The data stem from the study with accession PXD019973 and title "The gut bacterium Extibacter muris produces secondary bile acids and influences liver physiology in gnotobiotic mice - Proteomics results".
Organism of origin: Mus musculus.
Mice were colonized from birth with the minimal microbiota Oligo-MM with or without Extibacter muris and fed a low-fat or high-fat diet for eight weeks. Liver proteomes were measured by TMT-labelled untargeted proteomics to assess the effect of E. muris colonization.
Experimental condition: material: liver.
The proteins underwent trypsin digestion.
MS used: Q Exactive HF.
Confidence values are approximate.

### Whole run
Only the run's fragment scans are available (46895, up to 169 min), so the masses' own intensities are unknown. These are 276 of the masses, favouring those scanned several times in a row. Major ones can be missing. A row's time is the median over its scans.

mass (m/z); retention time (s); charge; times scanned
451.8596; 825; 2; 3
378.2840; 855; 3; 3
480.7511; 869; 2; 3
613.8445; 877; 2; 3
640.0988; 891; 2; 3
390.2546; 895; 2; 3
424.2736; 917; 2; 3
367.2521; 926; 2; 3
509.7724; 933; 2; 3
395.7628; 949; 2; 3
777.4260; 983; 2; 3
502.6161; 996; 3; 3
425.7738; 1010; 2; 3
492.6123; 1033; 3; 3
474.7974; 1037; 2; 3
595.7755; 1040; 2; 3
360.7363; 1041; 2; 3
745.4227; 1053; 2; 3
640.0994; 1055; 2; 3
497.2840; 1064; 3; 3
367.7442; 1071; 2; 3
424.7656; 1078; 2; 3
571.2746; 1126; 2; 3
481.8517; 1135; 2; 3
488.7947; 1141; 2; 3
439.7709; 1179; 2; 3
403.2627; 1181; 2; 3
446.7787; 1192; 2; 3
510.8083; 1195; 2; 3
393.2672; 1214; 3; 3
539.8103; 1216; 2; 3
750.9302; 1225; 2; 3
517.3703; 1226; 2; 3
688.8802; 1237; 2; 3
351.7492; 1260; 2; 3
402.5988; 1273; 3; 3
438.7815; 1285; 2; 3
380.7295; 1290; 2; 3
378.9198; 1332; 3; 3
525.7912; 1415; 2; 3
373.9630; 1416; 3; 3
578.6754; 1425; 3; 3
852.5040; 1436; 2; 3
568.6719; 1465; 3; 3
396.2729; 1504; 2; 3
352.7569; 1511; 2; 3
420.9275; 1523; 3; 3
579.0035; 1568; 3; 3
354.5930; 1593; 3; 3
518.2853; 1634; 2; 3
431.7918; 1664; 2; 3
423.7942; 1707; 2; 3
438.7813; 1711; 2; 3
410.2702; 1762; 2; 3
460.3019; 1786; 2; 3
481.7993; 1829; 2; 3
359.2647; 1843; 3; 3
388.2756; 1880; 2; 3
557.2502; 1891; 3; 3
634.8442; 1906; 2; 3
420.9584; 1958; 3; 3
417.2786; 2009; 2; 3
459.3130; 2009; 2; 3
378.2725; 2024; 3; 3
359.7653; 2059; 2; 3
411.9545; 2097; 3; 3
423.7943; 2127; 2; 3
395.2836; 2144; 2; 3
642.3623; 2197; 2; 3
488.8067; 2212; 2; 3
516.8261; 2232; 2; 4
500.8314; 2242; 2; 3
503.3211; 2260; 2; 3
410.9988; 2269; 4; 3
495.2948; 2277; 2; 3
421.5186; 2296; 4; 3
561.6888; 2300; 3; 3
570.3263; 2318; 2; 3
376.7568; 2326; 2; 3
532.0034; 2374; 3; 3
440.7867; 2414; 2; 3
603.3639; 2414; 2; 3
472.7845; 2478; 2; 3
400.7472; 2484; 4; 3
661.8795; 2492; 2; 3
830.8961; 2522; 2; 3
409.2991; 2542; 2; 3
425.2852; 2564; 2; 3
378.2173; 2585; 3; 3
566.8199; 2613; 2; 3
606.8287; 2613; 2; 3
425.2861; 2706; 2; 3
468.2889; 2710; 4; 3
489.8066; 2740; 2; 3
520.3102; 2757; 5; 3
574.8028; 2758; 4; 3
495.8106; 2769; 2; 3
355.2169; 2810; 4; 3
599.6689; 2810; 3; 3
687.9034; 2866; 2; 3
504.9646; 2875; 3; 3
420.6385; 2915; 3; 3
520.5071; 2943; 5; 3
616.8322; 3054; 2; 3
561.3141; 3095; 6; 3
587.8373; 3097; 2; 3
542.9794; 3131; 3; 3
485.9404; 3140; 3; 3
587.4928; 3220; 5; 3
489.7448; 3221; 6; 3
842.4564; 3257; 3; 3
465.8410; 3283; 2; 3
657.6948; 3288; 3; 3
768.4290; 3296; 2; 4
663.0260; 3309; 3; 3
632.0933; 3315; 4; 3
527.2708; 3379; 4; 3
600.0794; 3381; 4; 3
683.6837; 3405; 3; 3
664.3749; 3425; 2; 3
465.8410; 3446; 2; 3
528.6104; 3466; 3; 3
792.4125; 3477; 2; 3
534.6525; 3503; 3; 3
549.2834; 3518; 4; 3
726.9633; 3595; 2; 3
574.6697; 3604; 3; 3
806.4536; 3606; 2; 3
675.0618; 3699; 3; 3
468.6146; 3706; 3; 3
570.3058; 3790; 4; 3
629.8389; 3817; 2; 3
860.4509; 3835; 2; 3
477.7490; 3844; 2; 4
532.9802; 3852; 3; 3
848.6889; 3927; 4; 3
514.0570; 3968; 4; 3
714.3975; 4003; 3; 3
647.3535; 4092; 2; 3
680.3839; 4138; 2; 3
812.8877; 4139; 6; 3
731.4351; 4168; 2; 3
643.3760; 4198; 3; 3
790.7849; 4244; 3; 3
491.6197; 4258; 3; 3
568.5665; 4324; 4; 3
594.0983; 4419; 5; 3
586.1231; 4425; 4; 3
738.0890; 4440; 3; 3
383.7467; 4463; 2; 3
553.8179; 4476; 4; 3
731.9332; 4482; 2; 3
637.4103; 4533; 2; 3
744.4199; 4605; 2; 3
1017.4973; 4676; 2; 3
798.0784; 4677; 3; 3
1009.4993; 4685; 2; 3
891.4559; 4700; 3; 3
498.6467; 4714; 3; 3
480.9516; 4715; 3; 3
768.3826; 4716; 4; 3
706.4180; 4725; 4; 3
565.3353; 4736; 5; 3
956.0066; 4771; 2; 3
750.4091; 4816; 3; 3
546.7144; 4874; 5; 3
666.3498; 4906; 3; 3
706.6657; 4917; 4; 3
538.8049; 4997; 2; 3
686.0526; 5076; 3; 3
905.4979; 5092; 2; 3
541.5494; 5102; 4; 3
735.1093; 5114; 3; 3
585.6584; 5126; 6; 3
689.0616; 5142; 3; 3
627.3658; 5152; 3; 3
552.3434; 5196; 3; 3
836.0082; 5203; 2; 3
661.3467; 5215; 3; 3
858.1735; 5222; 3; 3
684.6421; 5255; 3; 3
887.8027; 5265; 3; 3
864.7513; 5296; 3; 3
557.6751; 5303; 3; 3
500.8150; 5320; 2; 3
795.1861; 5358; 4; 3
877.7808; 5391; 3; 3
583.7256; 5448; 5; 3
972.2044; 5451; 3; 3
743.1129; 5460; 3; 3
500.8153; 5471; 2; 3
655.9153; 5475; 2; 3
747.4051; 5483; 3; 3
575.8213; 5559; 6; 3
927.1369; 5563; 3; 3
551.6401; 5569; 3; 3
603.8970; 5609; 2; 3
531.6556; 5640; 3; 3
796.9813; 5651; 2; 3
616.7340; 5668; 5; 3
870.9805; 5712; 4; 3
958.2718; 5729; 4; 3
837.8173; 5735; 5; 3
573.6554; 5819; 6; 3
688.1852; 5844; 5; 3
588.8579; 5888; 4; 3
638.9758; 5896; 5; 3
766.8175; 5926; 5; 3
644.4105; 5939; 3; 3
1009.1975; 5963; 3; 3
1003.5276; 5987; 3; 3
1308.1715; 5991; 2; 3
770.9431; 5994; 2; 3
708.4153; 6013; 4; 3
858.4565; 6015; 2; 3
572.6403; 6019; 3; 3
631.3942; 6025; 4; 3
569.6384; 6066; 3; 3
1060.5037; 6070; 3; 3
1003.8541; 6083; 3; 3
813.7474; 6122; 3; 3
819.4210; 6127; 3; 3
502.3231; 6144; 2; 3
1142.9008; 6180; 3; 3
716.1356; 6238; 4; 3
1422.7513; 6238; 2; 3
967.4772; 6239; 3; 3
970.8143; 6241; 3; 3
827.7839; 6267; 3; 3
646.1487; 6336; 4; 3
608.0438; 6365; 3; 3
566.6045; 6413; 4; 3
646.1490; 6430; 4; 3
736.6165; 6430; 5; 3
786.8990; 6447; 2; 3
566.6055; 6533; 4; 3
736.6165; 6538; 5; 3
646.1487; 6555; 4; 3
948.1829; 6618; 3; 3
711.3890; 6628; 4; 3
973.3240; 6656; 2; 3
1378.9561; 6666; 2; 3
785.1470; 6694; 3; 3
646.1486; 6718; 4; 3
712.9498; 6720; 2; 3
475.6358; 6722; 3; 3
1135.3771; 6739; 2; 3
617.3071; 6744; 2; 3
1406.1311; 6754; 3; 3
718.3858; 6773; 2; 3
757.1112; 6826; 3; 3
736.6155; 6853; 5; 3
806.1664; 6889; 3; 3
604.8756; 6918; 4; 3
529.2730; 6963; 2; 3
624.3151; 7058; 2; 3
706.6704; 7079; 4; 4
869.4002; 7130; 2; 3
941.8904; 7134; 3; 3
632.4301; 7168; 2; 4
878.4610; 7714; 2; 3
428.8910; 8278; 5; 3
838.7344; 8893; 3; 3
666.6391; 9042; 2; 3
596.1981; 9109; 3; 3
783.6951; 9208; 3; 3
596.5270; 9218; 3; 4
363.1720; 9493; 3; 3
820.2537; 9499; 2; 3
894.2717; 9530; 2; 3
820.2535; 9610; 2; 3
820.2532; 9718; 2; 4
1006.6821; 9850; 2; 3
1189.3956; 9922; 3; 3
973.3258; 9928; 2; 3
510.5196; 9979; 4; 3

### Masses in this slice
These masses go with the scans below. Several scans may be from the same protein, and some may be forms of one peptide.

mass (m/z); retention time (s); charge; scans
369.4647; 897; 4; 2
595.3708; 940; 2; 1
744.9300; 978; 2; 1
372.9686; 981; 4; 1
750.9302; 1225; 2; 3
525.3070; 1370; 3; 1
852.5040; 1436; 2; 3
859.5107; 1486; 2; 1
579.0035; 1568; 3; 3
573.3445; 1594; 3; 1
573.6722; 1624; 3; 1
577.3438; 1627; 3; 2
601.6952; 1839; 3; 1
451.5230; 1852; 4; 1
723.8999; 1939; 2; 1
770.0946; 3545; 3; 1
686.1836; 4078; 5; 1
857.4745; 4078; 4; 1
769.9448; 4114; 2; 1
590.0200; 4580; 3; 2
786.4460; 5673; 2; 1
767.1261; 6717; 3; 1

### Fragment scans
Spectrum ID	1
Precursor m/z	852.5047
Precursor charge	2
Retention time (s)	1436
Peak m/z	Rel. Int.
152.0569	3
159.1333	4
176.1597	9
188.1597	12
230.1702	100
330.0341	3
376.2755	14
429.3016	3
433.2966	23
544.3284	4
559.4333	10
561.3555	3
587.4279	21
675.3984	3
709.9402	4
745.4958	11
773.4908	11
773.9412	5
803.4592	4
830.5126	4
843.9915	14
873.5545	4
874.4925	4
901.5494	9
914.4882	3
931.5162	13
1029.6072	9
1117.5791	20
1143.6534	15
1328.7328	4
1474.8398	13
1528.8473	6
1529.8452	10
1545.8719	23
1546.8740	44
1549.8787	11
Ions assigned:
376.2755	y1
433.2966	y2
561.3555	y3
675.3984	y4
803.4592	y5
874.4925	y6
931.5162	y7
1117.5791	y9
587.4279	b1
773.4908	b3
830.5126	b4
901.5494	b5
1029.6072	b6
1143.6534	b7
1328.7328	b9
544.3284	y3-NH3
914.4882	y7-NH3
559.4333	a1
745.4958	a3
873.5545	a5
843.9915	parent-NH3++
230.1702	whole tag
Putative peptide: [TMT6plex]-K[TMT6plex]GEGAQNQGK[TMT6plex]
Estimated confidence: very high

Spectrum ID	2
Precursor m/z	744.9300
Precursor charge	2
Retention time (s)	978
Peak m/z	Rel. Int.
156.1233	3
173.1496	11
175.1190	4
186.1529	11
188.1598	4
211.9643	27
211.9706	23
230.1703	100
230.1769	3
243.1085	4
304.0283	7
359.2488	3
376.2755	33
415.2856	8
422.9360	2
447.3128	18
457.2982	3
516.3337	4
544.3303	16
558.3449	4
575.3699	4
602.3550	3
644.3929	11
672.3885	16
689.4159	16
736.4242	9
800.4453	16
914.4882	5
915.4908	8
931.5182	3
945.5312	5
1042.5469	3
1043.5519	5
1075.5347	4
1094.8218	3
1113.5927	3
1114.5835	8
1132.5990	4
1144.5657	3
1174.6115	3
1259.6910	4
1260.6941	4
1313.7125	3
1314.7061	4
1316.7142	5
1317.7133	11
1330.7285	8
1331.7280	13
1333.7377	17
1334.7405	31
Ions assigned:
376.2755	y1
447.3128	y2
575.3699	y3
689.4159	y4
945.5312	y7
415.2856	b2
544.3303	b3
672.3885	b5
800.4453	b6
914.4882	b7
1042.5469	b8
1113.5927	b9
359.2488	y1-NH3
558.3449	y3-NH3
516.3337	a3
644.3929	a5
736.4242	parent-NH3++
230.1703	whole tag
Putative peptide: K[TMT6plex]GEGAQNQAK[TMT6plex]
Estimated confidence: high
Other possibilities: [TMT6plex]-KGEGAQNQAK[TMT6plex] - very low
The doubt is over which residue is modified.

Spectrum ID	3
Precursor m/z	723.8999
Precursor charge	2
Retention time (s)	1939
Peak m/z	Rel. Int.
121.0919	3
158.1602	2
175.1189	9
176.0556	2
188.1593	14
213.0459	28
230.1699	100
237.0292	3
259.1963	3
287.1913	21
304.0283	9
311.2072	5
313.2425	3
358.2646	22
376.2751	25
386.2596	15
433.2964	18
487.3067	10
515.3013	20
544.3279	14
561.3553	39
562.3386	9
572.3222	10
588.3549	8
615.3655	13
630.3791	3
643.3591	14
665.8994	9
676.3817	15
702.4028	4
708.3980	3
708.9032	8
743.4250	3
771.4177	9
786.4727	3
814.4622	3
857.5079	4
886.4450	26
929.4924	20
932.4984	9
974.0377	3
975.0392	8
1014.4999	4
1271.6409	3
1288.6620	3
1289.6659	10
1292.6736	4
Ions assigned:
376.2751	y1
433.2964	y2
561.3553	y3
676.3817	y4
932.4984	y7
287.1913	b1
386.2596	b2
515.3013	b3
572.3222	b4
643.3591	b5
771.4177	b6
886.4450	b7
1014.4999	b8
544.3279	y3-NH3
259.1963	a1
358.2646	a2
487.3067	a3
615.3655	a5
743.4250	a6
230.1699	whole tag
Putative peptide: [TMT6plex]-GVEGAQN[Deamidated]QGK[TMT6plex]
Estimated confidence: very high

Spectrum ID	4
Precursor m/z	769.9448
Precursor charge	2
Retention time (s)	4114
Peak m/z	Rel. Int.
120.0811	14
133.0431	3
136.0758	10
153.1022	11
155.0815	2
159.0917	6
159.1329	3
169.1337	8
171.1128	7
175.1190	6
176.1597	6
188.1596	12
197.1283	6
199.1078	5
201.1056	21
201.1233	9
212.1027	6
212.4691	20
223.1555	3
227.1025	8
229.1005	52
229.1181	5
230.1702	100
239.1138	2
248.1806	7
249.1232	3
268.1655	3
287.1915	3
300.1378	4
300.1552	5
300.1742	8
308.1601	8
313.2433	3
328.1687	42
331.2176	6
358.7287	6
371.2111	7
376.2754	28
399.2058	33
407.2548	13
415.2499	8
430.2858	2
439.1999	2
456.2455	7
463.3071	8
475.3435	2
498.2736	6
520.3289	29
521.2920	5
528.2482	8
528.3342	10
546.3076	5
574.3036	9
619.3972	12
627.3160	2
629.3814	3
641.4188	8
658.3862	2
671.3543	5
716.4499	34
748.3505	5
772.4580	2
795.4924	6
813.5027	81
Ions assigned:
376.2754	y1
463.3071	y2
520.3289	y3
619.3972	y4
716.4499	y5
813.5027	y6
407.2548	y6++
229.1181	b2
627.3160	b6
795.4924	y6-H2O
308.1601	b3-H2O
439.1999	b4-H2O
201.1233	a2
268.1655	int AVP
328.1687	int VPM
399.2058	int PMVA
498.2736	int PMVAV
230.1702	whole tag
Putative peptide: EVPMVAVPPVGSK[TMT6plex]
Estimated confidence: very high

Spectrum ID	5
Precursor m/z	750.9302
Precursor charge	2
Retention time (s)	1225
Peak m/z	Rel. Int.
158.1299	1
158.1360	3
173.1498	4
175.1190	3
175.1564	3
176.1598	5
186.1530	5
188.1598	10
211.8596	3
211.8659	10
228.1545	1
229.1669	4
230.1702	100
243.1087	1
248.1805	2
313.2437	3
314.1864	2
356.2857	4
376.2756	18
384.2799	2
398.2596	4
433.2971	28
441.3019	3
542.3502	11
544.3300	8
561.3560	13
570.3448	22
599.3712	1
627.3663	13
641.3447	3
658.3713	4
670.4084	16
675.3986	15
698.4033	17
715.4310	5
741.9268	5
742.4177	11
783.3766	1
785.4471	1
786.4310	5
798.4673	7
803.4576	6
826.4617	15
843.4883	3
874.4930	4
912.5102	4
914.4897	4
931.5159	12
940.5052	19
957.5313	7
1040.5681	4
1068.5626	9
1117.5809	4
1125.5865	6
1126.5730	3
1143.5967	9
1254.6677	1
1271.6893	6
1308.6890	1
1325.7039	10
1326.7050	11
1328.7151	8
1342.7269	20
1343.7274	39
Ions assigned:
376.2756	y1
433.2971	y2
561.3560	y3
675.3986	y4
803.4576	y5
957.5313	y7
1143.5967	y9
544.3300	b3
698.4033	b5
826.4617	b6
940.5052	b7
1068.5626	b8
1125.5865	b9
658.3713	y4-NH3
786.4310	y5-NH3
1126.5730	y9-NH3
398.2596	b2-NH3
670.4084	a5
798.4673	a6
912.5102	a7
1040.5681	a8
741.9268	parent-H2O++
742.4177	parent-NH3++
230.1702	whole tag
Putative peptide: [TMT6plex]-KGEGPQNQGK[TMT6plex]
Estimated confidence: low
Other possibilities: K[TMT6plex]GEGPQNQGK[TMT6plex] - low
The doubt is over which residue is modified.

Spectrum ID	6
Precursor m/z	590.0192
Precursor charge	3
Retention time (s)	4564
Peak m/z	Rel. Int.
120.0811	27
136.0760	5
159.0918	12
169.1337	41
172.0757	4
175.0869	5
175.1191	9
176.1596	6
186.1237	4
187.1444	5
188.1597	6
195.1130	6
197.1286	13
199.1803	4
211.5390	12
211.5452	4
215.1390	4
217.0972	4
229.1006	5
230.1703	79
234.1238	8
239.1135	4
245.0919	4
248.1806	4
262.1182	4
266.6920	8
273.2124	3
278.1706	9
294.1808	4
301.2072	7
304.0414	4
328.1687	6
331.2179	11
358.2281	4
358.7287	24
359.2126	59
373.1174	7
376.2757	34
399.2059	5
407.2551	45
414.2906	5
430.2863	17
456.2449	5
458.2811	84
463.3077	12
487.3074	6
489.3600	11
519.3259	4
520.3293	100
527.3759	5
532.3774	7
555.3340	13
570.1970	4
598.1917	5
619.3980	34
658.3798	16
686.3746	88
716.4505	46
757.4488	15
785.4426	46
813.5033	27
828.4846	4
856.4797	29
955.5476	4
Relative to scan 4, the neutral mass is about 229.16 Da heavier. The peaks in common include scan 4's y1, y2, y3, y4, y5, y6 and y6++. Moved by the same mass: scan 4's b2 to 458.2811, b6 to 856.4797.
Ions assigned:
376.2757	y1
463.3077	y2
520.3293	y3
619.3980	y4
716.4505	y5
358.7287	y5++
813.5033	y6
407.2551	y6++
359.2126	b1
458.2811	b2
555.3340	b3
686.3746	b4
785.4426	b5
856.4797	b6
955.5476	b7
331.2179	a1
430.2863	a2
658.3798	a4
757.4488	a5
828.4846	a6
169.1337	int VP-CO
195.1130	int PP
197.1286	int VP
229.1006	int PM
294.1808	int VPP
328.1687	int VPM
399.2059	int PMVA
230.1703	whole tag
Putative peptide: [TMT6plex]-EVPMVAVPPVGSK[TMT6plex]
Estimated confidence: very high

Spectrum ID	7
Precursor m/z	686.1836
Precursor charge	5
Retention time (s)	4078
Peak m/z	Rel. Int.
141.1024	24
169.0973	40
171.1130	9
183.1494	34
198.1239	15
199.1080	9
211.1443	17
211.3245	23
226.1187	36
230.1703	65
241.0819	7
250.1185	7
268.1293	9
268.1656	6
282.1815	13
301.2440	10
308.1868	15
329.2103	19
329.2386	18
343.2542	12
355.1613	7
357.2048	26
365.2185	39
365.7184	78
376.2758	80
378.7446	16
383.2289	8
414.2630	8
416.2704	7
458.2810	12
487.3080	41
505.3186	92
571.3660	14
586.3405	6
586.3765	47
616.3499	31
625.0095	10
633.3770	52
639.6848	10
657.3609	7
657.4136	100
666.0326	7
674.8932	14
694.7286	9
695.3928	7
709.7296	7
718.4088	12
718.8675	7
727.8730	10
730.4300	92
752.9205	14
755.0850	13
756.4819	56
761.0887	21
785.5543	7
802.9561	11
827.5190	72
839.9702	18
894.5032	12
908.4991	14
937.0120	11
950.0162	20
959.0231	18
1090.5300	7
Ions assigned:
376.2758	y1
505.3186	y2
633.3770	y3
730.4300	y4
365.7184	y4++
329.2386	b1
416.2704	b2
487.3080	b3
586.3765	b4
657.4136	b5
756.4819	b6
827.5190	b7
674.8932	b12++
718.4088	b13++
839.9702	b16++
908.4991	b17++
959.0231	b18++
639.6848	b18+++
709.7296	b20+++
616.3499	y3-NH3
308.1868	y3-H2O++
357.2048	y4-NH3++
752.9205	b14-H2O++
950.0162	b18-H2O++
301.2440	a1
141.1024	int AP-CO
169.0973	int AP
171.1130	int AV
183.1494	int PI-CO
198.1239	int PQ-CO
199.1080	int PT
211.1443	int PI
226.1187	int PQ
268.1656	int VAP
282.1815	int PIA
355.1613	int PQE
383.2289	int TPIA
230.1703	whole tag
Putative peptide: [TMT6plex]-VSAVAVAPTSVHSSVGHTPIATVPAMPQEK[TMT6plex]
Estimated confidence: very high

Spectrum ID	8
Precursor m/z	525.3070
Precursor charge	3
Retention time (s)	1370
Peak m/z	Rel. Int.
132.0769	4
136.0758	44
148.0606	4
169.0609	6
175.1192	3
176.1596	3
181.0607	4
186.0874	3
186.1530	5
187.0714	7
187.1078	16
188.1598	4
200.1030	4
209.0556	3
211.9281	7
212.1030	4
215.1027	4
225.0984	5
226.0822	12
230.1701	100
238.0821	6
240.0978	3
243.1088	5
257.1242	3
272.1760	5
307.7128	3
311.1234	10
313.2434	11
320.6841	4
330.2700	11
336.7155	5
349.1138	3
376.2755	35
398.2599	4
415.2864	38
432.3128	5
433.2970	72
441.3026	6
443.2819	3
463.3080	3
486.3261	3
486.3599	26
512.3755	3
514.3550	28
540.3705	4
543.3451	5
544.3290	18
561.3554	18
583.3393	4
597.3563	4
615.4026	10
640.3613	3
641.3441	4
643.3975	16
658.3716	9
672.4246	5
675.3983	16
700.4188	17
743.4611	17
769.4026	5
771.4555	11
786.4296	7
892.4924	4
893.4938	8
Against scan 3, the neutral mass is about 127.11 Da heavier. Shared peaks include that scan's y1, y2 and y3.
Ions assigned:
376.2755	y1
433.2970	y2
561.3554	y3
675.3983	y4
415.2864	b2
514.3550	b3
643.3975	b4
700.4188	b5
771.4555	b6
543.3451	y3-H2O
544.3290	y3-NH3
658.3716	y4-NH3
786.4296	y5-NH3
398.2599	b2-NH3
330.2700	a1
486.3599	a3
615.4026	a4
672.4246	a5
743.4611	a6
169.0609	int EG-H2O
186.0874	int QG
187.0714	int EG
200.1030	int AQ
243.1088	int QN
257.1242	int GAQ
230.1701	whole tag
Putative peptide: K[TMT6plex]GVEGAQNQGK[TMT6plex]
Estimated confidence: very high

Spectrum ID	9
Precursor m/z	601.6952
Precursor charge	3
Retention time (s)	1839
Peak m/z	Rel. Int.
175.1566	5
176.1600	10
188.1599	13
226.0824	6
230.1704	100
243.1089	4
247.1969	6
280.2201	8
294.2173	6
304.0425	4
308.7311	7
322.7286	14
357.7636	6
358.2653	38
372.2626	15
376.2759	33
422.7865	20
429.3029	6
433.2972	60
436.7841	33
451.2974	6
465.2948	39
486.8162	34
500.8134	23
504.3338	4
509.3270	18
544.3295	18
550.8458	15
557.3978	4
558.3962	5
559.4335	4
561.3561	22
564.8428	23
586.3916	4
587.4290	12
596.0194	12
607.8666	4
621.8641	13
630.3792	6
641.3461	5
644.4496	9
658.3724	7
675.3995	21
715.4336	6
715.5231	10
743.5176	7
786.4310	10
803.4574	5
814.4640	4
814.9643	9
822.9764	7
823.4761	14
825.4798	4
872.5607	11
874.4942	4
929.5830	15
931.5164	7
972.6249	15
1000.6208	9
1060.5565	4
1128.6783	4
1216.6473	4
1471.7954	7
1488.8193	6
Relative to scan 8, the neutral mass is about 229.16 Da heavier. Shared peaks include that scan's y1, y2, y3 and y4. Moved by the same mass: scan 8's b2 to 644.4496, b3 to 743.5176, b4 to 872.5607, b5 to 929.5830, b6 to 1000.6208.
Ions assigned:
376.2759	y1
433.2972	y2
561.3561	y3
675.3995	y4
803.4574	y5
874.4942	y6
931.5164	y7
1060.5565	y8
1216.6473	y10
587.4290	b1
294.2173	b1++
644.4496	b2
322.7286	b2++
743.5176	b3
372.2626	b3++
872.5607	b4
436.7841	b4++
929.5830	b5
465.2948	b5++
1000.6208	b6
500.8134	b6++
1128.6783	b7
564.8428	b7++
621.8641	b8++
358.2653	y1-H2O
544.3295	y3-NH3
658.3724	y4-NH3
786.4310	y5-NH3
559.4335	a1
715.5231	a3
972.6249	a6
596.0194	parent-NH3+++
243.1089	int QN
230.1704	whole tag
Putative peptide: [TMT6plex]-K[TMT6plex]GVEGAQNQGK[TMT6plex]
Estimated confidence: very high

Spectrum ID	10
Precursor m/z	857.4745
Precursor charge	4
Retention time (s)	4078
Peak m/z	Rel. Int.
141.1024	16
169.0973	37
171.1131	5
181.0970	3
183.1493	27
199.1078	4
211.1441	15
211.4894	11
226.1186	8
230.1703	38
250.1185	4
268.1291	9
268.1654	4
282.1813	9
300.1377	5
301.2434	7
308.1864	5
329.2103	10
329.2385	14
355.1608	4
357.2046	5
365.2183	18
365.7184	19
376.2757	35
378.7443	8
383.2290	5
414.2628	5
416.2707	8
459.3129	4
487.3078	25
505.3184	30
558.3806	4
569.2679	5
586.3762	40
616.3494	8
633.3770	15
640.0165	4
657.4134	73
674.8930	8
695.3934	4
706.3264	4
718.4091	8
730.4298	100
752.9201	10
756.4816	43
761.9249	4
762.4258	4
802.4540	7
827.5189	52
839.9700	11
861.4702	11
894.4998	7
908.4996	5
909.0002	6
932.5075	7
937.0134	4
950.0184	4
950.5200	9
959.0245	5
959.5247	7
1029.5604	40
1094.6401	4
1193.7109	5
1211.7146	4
The same neutral mass as scan 7, at another charge and at about the same time. Shared peaks include that scan's b16++, b17++, b18++, y1, y2, y3, y4 and y4++.
Ions assigned:
376.2757	y1
505.3184	y2
633.3770	y3
730.4298	y4
365.7184	y4++
861.4702	y5
932.5075	y6
1029.5604	y7
329.2385	b1
416.2707	b2
487.3078	b3
586.3762	b4
657.4134	b5
756.4816	b6
827.5189	b7
1211.7146	b11
674.8930	b12++
718.4091	b13++
761.9249	b14++
839.9700	b16++
908.4996	b17++
959.0245	b18++
616.3494	y3-NH3
308.1864	y3-H2O++
357.2046	y4-NH3++
1094.6401	b10-H2O
1193.7109	b11-H2O
752.9201	b14-H2O++
802.4540	b15-H2O++
950.0184	b18-H2O++
301.2434	a1
459.3129	a3
558.3806	a4
141.1024	int AP-CO
169.0973	int AP
171.1131	int AV
181.0970	int PT-H2O
183.1493	int PI-CO
199.1078	int PT
211.1441	int PI
226.1186	int PQ
268.1654	int VAP
282.1813	int PIA
300.1377	int PAM
355.1608	int PQE
383.2290	int TPIA
230.1703	whole tag
762.4258	b14++ iso1
909.0002	b17++ iso1
959.5247	b18++ iso1
Putative peptide: [TMT6plex]-VSAVAVAPTSVHSSVGHTPIATVPAMPQEK[TMT6plex]
Estimated confidence: very high

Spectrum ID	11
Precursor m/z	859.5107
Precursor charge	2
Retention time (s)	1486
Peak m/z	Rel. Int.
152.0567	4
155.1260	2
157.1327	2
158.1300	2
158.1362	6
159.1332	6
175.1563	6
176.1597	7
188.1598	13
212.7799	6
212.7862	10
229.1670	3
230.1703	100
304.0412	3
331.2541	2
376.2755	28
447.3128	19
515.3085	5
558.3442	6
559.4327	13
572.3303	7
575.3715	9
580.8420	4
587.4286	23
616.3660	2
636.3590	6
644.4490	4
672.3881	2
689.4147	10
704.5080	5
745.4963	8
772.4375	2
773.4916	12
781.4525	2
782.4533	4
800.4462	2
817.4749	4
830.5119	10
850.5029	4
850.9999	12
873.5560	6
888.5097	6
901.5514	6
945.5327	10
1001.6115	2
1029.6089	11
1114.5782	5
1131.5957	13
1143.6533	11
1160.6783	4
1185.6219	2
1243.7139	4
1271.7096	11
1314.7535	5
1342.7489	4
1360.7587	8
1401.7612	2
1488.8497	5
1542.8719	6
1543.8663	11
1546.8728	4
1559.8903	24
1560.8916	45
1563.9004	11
Compared with scan 2, the neutral mass is about 229.16 Da heavier. Shared peaks include scan 2's y1, y2, y3, y4 and y7. Shifted by that mass: scan 2's b2 to 644.4490, b3 to 773.4916, b5 to 901.5514, b6 to 1029.6089, b7 to 1143.6533.
Ions assigned:
376.2755	y1
447.3128	y2
575.3715	y3
689.4147	y4
817.4749	y5
888.5097	y6
945.5327	y7
1131.5957	y9
587.4286	b1
644.4490	b2
773.4916	b3
830.5119	b4
901.5514	b5
1029.6089	b6
515.3085	b6++
1143.6533	b7
572.3303	b7++
1271.7096	b8
636.3590	b8++
1342.7489	b9
558.3442	y3-NH3
672.3881	y4-NH3
800.4462	y5-NH3
1114.5782	y9-NH3
559.4327	a1
745.4963	a3
873.5560	a5
1001.6115	a6
1243.7139	a8
1314.7535	a9
850.5029	parent-H2O++
850.9999	parent-NH3++
230.1703	whole tag
Putative peptide: [TMT6plex]-K[TMT6plex]GEGAQNQAK[TMT6plex]
Estimated confidence: very high

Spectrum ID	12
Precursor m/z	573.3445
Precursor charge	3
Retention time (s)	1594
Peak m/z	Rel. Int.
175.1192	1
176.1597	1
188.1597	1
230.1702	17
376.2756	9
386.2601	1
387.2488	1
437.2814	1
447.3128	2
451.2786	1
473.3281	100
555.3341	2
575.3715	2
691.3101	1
The same neutral mass as scan 11, in a different charge state, but 2 min later. Shared peaks include that scan's y1, y2 and y3.
Ions assigned:
376.2756	y1
447.3128	y2
575.3715	y3
387.2488	b3++
451.2786	b5++
230.1702	whole tag
Putative peptide: [TMT6plex]-K[TMT6plex]GEGAQNQAK[TMT6plex]
Estimated confidence: high

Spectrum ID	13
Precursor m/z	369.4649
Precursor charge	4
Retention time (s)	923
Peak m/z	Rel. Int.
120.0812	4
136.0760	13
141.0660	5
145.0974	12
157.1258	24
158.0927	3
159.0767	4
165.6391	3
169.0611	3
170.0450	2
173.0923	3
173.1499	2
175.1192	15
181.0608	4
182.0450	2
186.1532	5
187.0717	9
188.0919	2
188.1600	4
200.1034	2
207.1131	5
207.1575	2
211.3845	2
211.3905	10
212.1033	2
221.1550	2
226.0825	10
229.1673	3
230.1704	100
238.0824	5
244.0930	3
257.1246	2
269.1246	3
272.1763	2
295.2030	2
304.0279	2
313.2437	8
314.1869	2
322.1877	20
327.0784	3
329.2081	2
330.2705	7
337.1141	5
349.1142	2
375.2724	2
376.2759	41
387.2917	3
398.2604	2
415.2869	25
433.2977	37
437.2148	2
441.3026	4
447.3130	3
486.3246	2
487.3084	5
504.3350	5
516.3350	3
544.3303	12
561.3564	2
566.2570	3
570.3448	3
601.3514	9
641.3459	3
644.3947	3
Against scan 1, this peptide measures about 229.16 Da lighter. Recurring here: that scan's y1, y2 and y3. Shifted by that mass: scan 1's b3 to 544.3303, b4 to 601.3514.
Ions assigned:
376.2759	y1
433.2977	y2
561.3564	y3
415.2869	b2
544.3303	b3
601.3514	b4
398.2604	b2-NH3
330.2705	a1
387.2917	a2
516.3350	a3
226.0825	int GEG-H2O
244.0930	int GEG
257.1246	int GAQ
230.1704	whole tag
Putative peptide: K[TMT6plex]GEGAQNQGK[TMT6plex]
Estimated confidence: moderate
Other possibilities: [TMT6plex]-KGEGAQNQGK[TMT6plex] - very low
The doubt is over which residue is modified.

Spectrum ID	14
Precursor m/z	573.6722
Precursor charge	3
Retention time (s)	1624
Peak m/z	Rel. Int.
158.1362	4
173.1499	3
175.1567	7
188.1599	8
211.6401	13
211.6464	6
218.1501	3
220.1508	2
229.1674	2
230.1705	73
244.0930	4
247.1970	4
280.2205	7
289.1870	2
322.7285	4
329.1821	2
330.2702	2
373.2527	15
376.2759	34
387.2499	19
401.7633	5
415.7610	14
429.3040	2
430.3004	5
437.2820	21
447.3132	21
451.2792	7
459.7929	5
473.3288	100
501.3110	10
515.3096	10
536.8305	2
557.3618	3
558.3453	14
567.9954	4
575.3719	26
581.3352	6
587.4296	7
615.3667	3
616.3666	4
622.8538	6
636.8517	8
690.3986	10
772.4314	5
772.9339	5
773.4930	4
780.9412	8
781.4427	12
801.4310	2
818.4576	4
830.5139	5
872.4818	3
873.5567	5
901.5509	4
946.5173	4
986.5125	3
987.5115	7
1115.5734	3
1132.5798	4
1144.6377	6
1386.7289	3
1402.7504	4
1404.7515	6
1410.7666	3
Against scan 12, this peptide measures about 0.98 Da heavier. Recurring here: that scan's b3++, b5++, y1, y2 and y3.
Ions assigned:
376.2759	y1
447.3132	y2
575.3719	y3
690.3986	y4
818.4576	y5
946.5173	y7
1132.5798	y9
587.4296	b1
322.7285	b2++
773.4930	b3
387.2499	b3++
830.5139	b4
415.7610	b4++
901.5509	b5
451.2792	b5++
515.3096	b6++
1144.6377	b7
636.8517	b8++
429.3040	y2-H2O
557.3618	y3-H2O
558.3453	y3-NH3
801.4310	y5-NH3
873.5567	a5
567.9954	parent-NH3+++
244.0930	int GEG
230.1705	whole tag
Putative peptide: [TMT6plex]-K[TMT6plex]GEGAQN[Deamidated]QAK[TMT6plex]
Estimated confidence: very high

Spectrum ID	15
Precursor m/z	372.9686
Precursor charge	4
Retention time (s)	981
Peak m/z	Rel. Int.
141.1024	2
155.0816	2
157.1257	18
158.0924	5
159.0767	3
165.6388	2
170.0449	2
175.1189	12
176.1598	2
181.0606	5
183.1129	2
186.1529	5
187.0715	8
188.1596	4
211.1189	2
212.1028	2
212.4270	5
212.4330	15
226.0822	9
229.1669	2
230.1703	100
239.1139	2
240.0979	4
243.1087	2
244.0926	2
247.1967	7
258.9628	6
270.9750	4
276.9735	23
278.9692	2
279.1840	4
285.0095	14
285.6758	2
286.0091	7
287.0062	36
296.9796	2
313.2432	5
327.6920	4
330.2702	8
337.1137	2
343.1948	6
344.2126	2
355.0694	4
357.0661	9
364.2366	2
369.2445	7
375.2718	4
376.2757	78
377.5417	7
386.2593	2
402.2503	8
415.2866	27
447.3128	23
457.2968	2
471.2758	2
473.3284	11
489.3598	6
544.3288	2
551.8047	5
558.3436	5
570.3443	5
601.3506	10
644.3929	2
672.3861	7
The same neutral mass as scan 2, at another charge and at about the same time. Recurring here: scan 2's b2, b3, b5, y1 and y2.
Ions assigned:
376.2757	y1
447.3128	y2
415.2866	b2
544.3288	b3
601.3506	b4
672.3861	b5
558.3436	y3-NH3
327.6920	b5-H2O++
330.2702	a1
644.3929	a5
226.0822	int GEG-H2O
244.0926	int GEG
230.1703	whole tag
Putative peptide: K[TMT6plex]GEGAQNQAK[TMT6plex]
Estimated confidence: high

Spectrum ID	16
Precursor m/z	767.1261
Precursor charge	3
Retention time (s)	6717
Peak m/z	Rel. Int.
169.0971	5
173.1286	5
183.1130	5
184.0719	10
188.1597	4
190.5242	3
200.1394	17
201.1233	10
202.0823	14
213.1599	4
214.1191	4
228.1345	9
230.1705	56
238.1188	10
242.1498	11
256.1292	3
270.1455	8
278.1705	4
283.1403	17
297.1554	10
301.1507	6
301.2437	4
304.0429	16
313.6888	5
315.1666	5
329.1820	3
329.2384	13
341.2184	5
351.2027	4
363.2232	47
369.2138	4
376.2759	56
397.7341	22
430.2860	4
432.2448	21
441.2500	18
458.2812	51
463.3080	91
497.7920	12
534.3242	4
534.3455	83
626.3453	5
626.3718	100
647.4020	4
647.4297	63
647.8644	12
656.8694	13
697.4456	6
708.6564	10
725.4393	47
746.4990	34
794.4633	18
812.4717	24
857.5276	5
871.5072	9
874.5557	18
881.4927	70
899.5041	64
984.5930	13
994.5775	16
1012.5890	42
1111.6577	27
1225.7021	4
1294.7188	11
Ions assigned:
376.2759	y1
463.3080	y2
534.3455	y3
647.4297	y4
746.4990	y5
874.5557	y6
329.2384	b1
458.2812	b2
626.3718	b4
725.4393	b5
812.4717	b6
899.5041	b7
1012.5890	b8
1111.6577	b9
1225.7021	b10
857.5276	y6-NH3
794.4633	b6-H2O
881.4927	b7-H2O
994.5775	b8-H2O
1294.7188	b11-H2O
301.2437	a1
430.2860	a2
697.4456	a5
871.5072	a7
984.5930	a8
169.0971	int PA
173.1286	int SI-CO
183.1130	int SI-H2O
184.0719	int NS-H2O
200.1394	int QV-CO
201.1233	int SI
202.0823	int NS
213.1599	int IV
214.1191	int VN
228.1345	int QV
242.1498	int IQ
283.1403	int VNS-H2O
297.1554	int NSI-H2O
301.1507	int VNS
315.1666	int NSI
329.1820	int SIQ
341.2184	int IQV
230.1705	whole tag
Putative peptide: [TMT6plex]-VEPAVSSIVNSIQVLASK[TMT6plex]
Estimated confidence: very high

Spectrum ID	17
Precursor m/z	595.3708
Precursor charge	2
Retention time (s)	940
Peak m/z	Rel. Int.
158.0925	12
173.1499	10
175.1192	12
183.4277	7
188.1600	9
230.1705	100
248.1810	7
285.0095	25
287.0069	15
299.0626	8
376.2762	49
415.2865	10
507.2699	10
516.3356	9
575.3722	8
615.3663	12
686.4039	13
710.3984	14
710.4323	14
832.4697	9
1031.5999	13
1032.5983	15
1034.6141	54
Ions assigned:
376.2762	y1
575.3722	y3
832.4697	y6
415.2865	b2
615.3663	b4
686.4039	b5
516.3356	a3
230.1705	whole tag
Putative peptide: K[TMT6plex]GEAAQK[TMT6plex]
Estimated confidence: low
Other possibilities: [TMT6plex]-KGEAAQK[TMT6plex] - very low
The doubt is over which residue is modified.

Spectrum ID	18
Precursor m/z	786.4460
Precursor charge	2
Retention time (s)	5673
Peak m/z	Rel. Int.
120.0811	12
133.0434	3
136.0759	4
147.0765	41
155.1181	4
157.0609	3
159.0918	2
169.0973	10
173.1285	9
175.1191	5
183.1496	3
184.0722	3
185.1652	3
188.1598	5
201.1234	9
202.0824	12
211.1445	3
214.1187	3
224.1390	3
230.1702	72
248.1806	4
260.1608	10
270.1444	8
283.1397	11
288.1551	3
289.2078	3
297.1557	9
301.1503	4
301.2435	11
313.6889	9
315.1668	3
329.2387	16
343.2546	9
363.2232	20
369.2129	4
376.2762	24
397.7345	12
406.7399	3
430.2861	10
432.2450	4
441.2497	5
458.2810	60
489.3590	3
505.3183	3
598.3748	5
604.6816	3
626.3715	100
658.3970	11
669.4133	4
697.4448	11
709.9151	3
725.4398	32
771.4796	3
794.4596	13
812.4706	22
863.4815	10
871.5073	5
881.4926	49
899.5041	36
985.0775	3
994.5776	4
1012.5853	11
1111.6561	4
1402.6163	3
Relative to scan 16, the neutral mass is about 727.48 Da lighter. Shared peaks include scan 16's b1, b2, b4, b5, b6, b7, b8 and b9. Moved by the same mass: that scan's y6 to 147.0765 (y1 here).
Ions assigned:
147.0765	y1
260.1608	y2
329.2387	b1
458.2810	b2
626.3715	b4
725.4398	b5
812.4706	b6
899.5041	b7
1012.5853	b8
1111.6561	b9
794.4596	b6-H2O
881.4926	b7-H2O
994.5776	b8-H2O
301.2435	a1
430.2861	a2
598.3748	a4
697.4448	a5
871.5073	a7
169.0973	int PA
173.1285	int SI-CO
184.0722	int NS-H2O
201.1234	int SI
202.0824	int NS
214.1187	int VN
270.1444	int SSI-H2O
283.1397	int VNS-H2O
288.1551	int SSI
297.1557	int NSI-H2O
301.1503	int VNS
315.1668	int NSI
230.1702	whole tag
Putative peptide: [TMT6plex]-VEPAVSSIVNSIQ
Estimated confidence: very high

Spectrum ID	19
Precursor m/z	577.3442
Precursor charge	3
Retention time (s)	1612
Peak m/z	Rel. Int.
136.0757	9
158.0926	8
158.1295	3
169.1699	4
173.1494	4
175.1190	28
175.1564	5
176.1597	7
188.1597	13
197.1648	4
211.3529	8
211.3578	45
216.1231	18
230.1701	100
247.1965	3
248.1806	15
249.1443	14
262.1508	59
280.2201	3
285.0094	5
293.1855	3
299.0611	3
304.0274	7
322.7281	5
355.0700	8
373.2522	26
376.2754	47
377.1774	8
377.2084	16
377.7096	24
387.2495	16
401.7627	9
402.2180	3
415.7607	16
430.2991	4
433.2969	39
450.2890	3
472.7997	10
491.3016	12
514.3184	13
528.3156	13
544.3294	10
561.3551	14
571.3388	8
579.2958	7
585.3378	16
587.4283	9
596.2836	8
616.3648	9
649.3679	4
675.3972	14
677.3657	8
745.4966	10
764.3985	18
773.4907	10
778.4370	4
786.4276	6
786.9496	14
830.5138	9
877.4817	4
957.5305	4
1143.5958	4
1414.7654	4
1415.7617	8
Ions assigned:
376.2754	y1
433.2969	y2
561.3551	y3
675.3972	y4
957.5305	y7
1143.5958	y9
587.4283	b1
322.7281	b2++
773.4907	b3
387.2495	b3++
830.5138	b4
415.7607	b4++
528.3156	b6++
585.3378	b7++
649.3679	b8++
544.3294	y3-NH3
786.4276	y5-NH3
745.4966	a3
571.3388	parent-H2O+++
230.1701	whole tag
Putative peptide: [TMT6plex]-K[TMT6plex]GEGPQNQGK[TMT6plex]
Estimated confidence: very high

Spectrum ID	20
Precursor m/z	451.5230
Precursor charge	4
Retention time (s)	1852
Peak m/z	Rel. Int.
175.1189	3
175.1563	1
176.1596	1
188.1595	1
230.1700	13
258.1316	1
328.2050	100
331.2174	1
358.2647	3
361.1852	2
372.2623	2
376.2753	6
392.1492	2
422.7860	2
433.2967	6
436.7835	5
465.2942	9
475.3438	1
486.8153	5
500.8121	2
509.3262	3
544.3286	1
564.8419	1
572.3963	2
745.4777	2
The same neutral mass as scan 9, in a different charge state and at about the same time. Recurring here: scan 9's b3++, b4++, b5++, b6++, b7++, y1 and y2.
Ions assigned:
376.2753	y1
433.2967	y2
372.2623	b3++
436.7835	b4++
465.2942	b5++
500.8121	b6++
564.8419	b7++
358.2647	y1-H2O
544.3286	y3-NH3
230.1700	whole tag
Putative peptide: [TMT6plex]-K[TMT6plex]GVEGAQNQGK[TMT6plex]
Estimated confidence: very high

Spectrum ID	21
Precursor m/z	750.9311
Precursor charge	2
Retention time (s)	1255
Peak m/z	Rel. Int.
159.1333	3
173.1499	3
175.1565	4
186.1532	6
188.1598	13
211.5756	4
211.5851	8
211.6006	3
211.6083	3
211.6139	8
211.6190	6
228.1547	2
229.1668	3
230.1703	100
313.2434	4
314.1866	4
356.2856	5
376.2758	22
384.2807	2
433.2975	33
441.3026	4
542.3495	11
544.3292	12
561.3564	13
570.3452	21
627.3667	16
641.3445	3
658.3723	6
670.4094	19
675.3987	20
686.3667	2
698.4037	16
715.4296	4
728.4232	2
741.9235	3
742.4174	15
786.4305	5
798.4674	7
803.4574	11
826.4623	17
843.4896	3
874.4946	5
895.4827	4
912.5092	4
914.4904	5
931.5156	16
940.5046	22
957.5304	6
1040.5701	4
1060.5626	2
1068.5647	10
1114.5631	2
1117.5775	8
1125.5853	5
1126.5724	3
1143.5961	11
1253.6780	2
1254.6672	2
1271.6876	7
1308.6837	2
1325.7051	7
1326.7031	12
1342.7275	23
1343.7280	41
Ions assigned:
376.2758	y1
433.2975	y2
561.3564	y3
675.3987	y4
803.4574	y5
957.5304	y7
1143.5961	y9
544.3292	b3
698.4037	b5
826.4623	b6
940.5046	b7
1068.5647	b8
1125.5853	b9
658.3723	y4-NH3
786.4305	y5-NH3
1126.5724	y9-NH3
670.4094	a5
798.4674	a6
912.5092	a7
1040.5701	a8
741.9235	parent-H2O++
742.4174	parent-NH3++
230.1703	whole tag
Putative peptide: K[TMT6plex]GEGPQNQGK[TMT6plex]
Estimated confidence: low
Other possibilities: [TMT6plex]-KGEGPQNQGK[TMT6plex] - low
The doubt is over which residue is modified.

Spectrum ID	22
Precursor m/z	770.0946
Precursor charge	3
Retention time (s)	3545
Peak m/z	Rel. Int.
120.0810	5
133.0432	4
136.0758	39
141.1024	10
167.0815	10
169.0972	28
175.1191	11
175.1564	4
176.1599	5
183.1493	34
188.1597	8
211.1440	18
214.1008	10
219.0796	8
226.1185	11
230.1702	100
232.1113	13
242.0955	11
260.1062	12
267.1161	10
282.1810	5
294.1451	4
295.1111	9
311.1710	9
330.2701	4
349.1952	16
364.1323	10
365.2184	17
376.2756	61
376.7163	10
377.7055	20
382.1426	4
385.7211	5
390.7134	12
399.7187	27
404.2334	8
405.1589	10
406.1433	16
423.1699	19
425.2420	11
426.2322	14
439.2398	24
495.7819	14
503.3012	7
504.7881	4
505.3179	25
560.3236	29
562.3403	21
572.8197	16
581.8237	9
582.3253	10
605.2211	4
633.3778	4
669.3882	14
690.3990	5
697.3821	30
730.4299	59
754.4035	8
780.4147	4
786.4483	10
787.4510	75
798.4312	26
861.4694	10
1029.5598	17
Compared with scan 10, the neutral mass is about 1118.61 Da lighter. Recurring here: that scan's y1, y2, y3, y4, y5 and y7. Moved by the same mass, divided by the ion's charge: that scan's b17++ to 349.1952 (b5++ here), b18++ to 399.7187 (b6++ here).
Ions assigned:
376.2756	y1
505.3179	y2
633.3778	y3
730.4299	y4
861.4694	y5
1029.5598	y7
404.2334	b2
503.3012	b3
560.3236	b4
697.3821	b5
349.1952	b5++
798.4312	b6
399.7187	b6++
504.7881	b8++
780.4147	b6-H2O
390.7134	b6-H2O++
439.2398	b7-H2O++
495.7819	b8-H2O++
581.8237	b10-H2O++
669.3882	a5
282.1810	int PIA
230.1702	whole tag
582.3253	b10-H2O++ iso1
Putative peptide: [TMT6plex]-SSVGHTPIATVPAMPQEK[TMT6plex]
Estimated confidence: very high

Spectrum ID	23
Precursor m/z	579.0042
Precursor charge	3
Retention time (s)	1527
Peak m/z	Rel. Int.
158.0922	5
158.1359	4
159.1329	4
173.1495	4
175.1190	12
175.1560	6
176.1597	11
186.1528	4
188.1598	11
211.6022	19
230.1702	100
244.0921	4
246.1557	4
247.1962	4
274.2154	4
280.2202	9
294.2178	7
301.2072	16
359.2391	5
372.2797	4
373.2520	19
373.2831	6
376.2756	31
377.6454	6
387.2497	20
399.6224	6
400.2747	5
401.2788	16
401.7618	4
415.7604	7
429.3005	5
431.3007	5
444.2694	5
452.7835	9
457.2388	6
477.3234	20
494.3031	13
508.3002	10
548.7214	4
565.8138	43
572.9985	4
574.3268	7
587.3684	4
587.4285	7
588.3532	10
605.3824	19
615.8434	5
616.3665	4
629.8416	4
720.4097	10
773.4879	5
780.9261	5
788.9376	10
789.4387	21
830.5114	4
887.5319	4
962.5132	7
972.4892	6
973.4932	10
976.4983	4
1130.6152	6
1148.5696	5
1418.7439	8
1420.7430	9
Ions assigned:
376.2756	y1
477.3234	y2
605.3824	y3
720.4097	y4
962.5132	y7
1148.5696	y9
587.4285	b1
294.2178	b1++
773.4879	b3
387.2497	b3++
830.5114	b4
415.7604	b4++
887.5319	b5
444.2694	b5++
508.3002	b6++
1130.6152	b7
565.8138	b7++
629.8416	b8++
587.3684	y3-H2O
588.3532	y3-NH3
572.9985	parent-H2O+++
244.0921	int GEG
230.1702	whole tag
Putative peptide: [TMT6plex]-K[TMT6plex]GEGGQN[Deamidated]QTK[TMT6plex]
Estimated confidence: very high

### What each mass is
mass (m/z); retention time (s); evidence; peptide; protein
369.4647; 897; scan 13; K[TMT6plex]GEGAQNQGK[TMT6plex] (site uncertain); Rrbp1
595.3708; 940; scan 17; K[TMT6plex]GEAAQK[TMT6plex] (site uncertain); Rrbp1
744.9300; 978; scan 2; K[TMT6plex]GEGAQNQAK[TMT6plex] (site uncertain); Rrbp1
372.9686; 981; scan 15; K[TMT6plex]GEGAQNQAK[TMT6plex]; Rrbp1
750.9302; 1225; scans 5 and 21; [TMT6plex]-KGEGPQNQGK[TMT6plex] (site uncertain); Rrbp1
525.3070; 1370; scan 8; K[TMT6plex]GVEGAQNQGK[TMT6plex]; Rrbp1
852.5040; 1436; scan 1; [TMT6plex]-K[TMT6plex]GEGAQNQGK[TMT6plex]; Rrbp1
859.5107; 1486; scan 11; [TMT6plex]-K[TMT6plex]GEGAQNQAK[TMT6plex]; Rrbp1
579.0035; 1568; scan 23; [TMT6plex]-K[TMT6plex]GEGGQN[Deamidated]QTK[TMT6plex]; Rrbp1
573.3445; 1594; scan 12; [TMT6plex]-K[TMT6plex]GEGAQNQAK[TMT6plex]; Rrbp1
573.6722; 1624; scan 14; [TMT6plex]-K[TMT6plex]GEGAQN[Deamidated]QAK[TMT6plex]; Rrbp1
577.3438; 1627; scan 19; [TMT6plex]-K[TMT6plex]GEGPQNQGK[TMT6plex]; Rrbp1
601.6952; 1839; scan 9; [TMT6plex]-K[TMT6plex]GVEGAQNQGK[TMT6plex]; Rrbp1
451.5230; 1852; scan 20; [TMT6plex]-K[TMT6plex]GVEGAQNQGK[TMT6plex]; Rrbp1
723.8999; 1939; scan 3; [TMT6plex]-GVEGAQN[Deamidated]QGK[TMT6plex]; Rrbp1
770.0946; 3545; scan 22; [TMT6plex]-SSVGHTPIATVPAMPQEK[TMT6plex]; Rrbp1
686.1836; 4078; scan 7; [TMT6plex]-VSAVAVAPTSVHSSVGHTPIATVPAMPQEK[TMT6plex]; Rrbp1
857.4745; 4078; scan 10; [TMT6plex]-VSAVAVAPTSVHSSVGHTPIATVPAMPQEK[TMT6plex]; Rrbp1
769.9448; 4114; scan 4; EVPMVAVPPVGSK[TMT6plex]; Rrbp1
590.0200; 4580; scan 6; [TMT6plex]-EVPMVAVPPVGSK[TMT6plex]; Rrbp1
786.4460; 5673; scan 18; [TMT6plex]-VEPAVSSIVNSIQ; Rrbp1
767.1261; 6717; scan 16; [TMT6plex]-VEPAVSSIVNSIQVLASK[TMT6plex]; Rrbp1

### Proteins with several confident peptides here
- Scans 1, 2, 3, 4, 5, 6, 7, 8, 9, 10, 11, 12, 13, 14, 15, 16, 17, 18, 19, 20, 21, 22 and 23: 12 peptides of Ribosome-binding protein 1 (Rrbp1, Q99PL5). These scans cover residues 102-131, 149-166, 176-188, 210-229, 380-390 and 401-427 of its 1605 residues.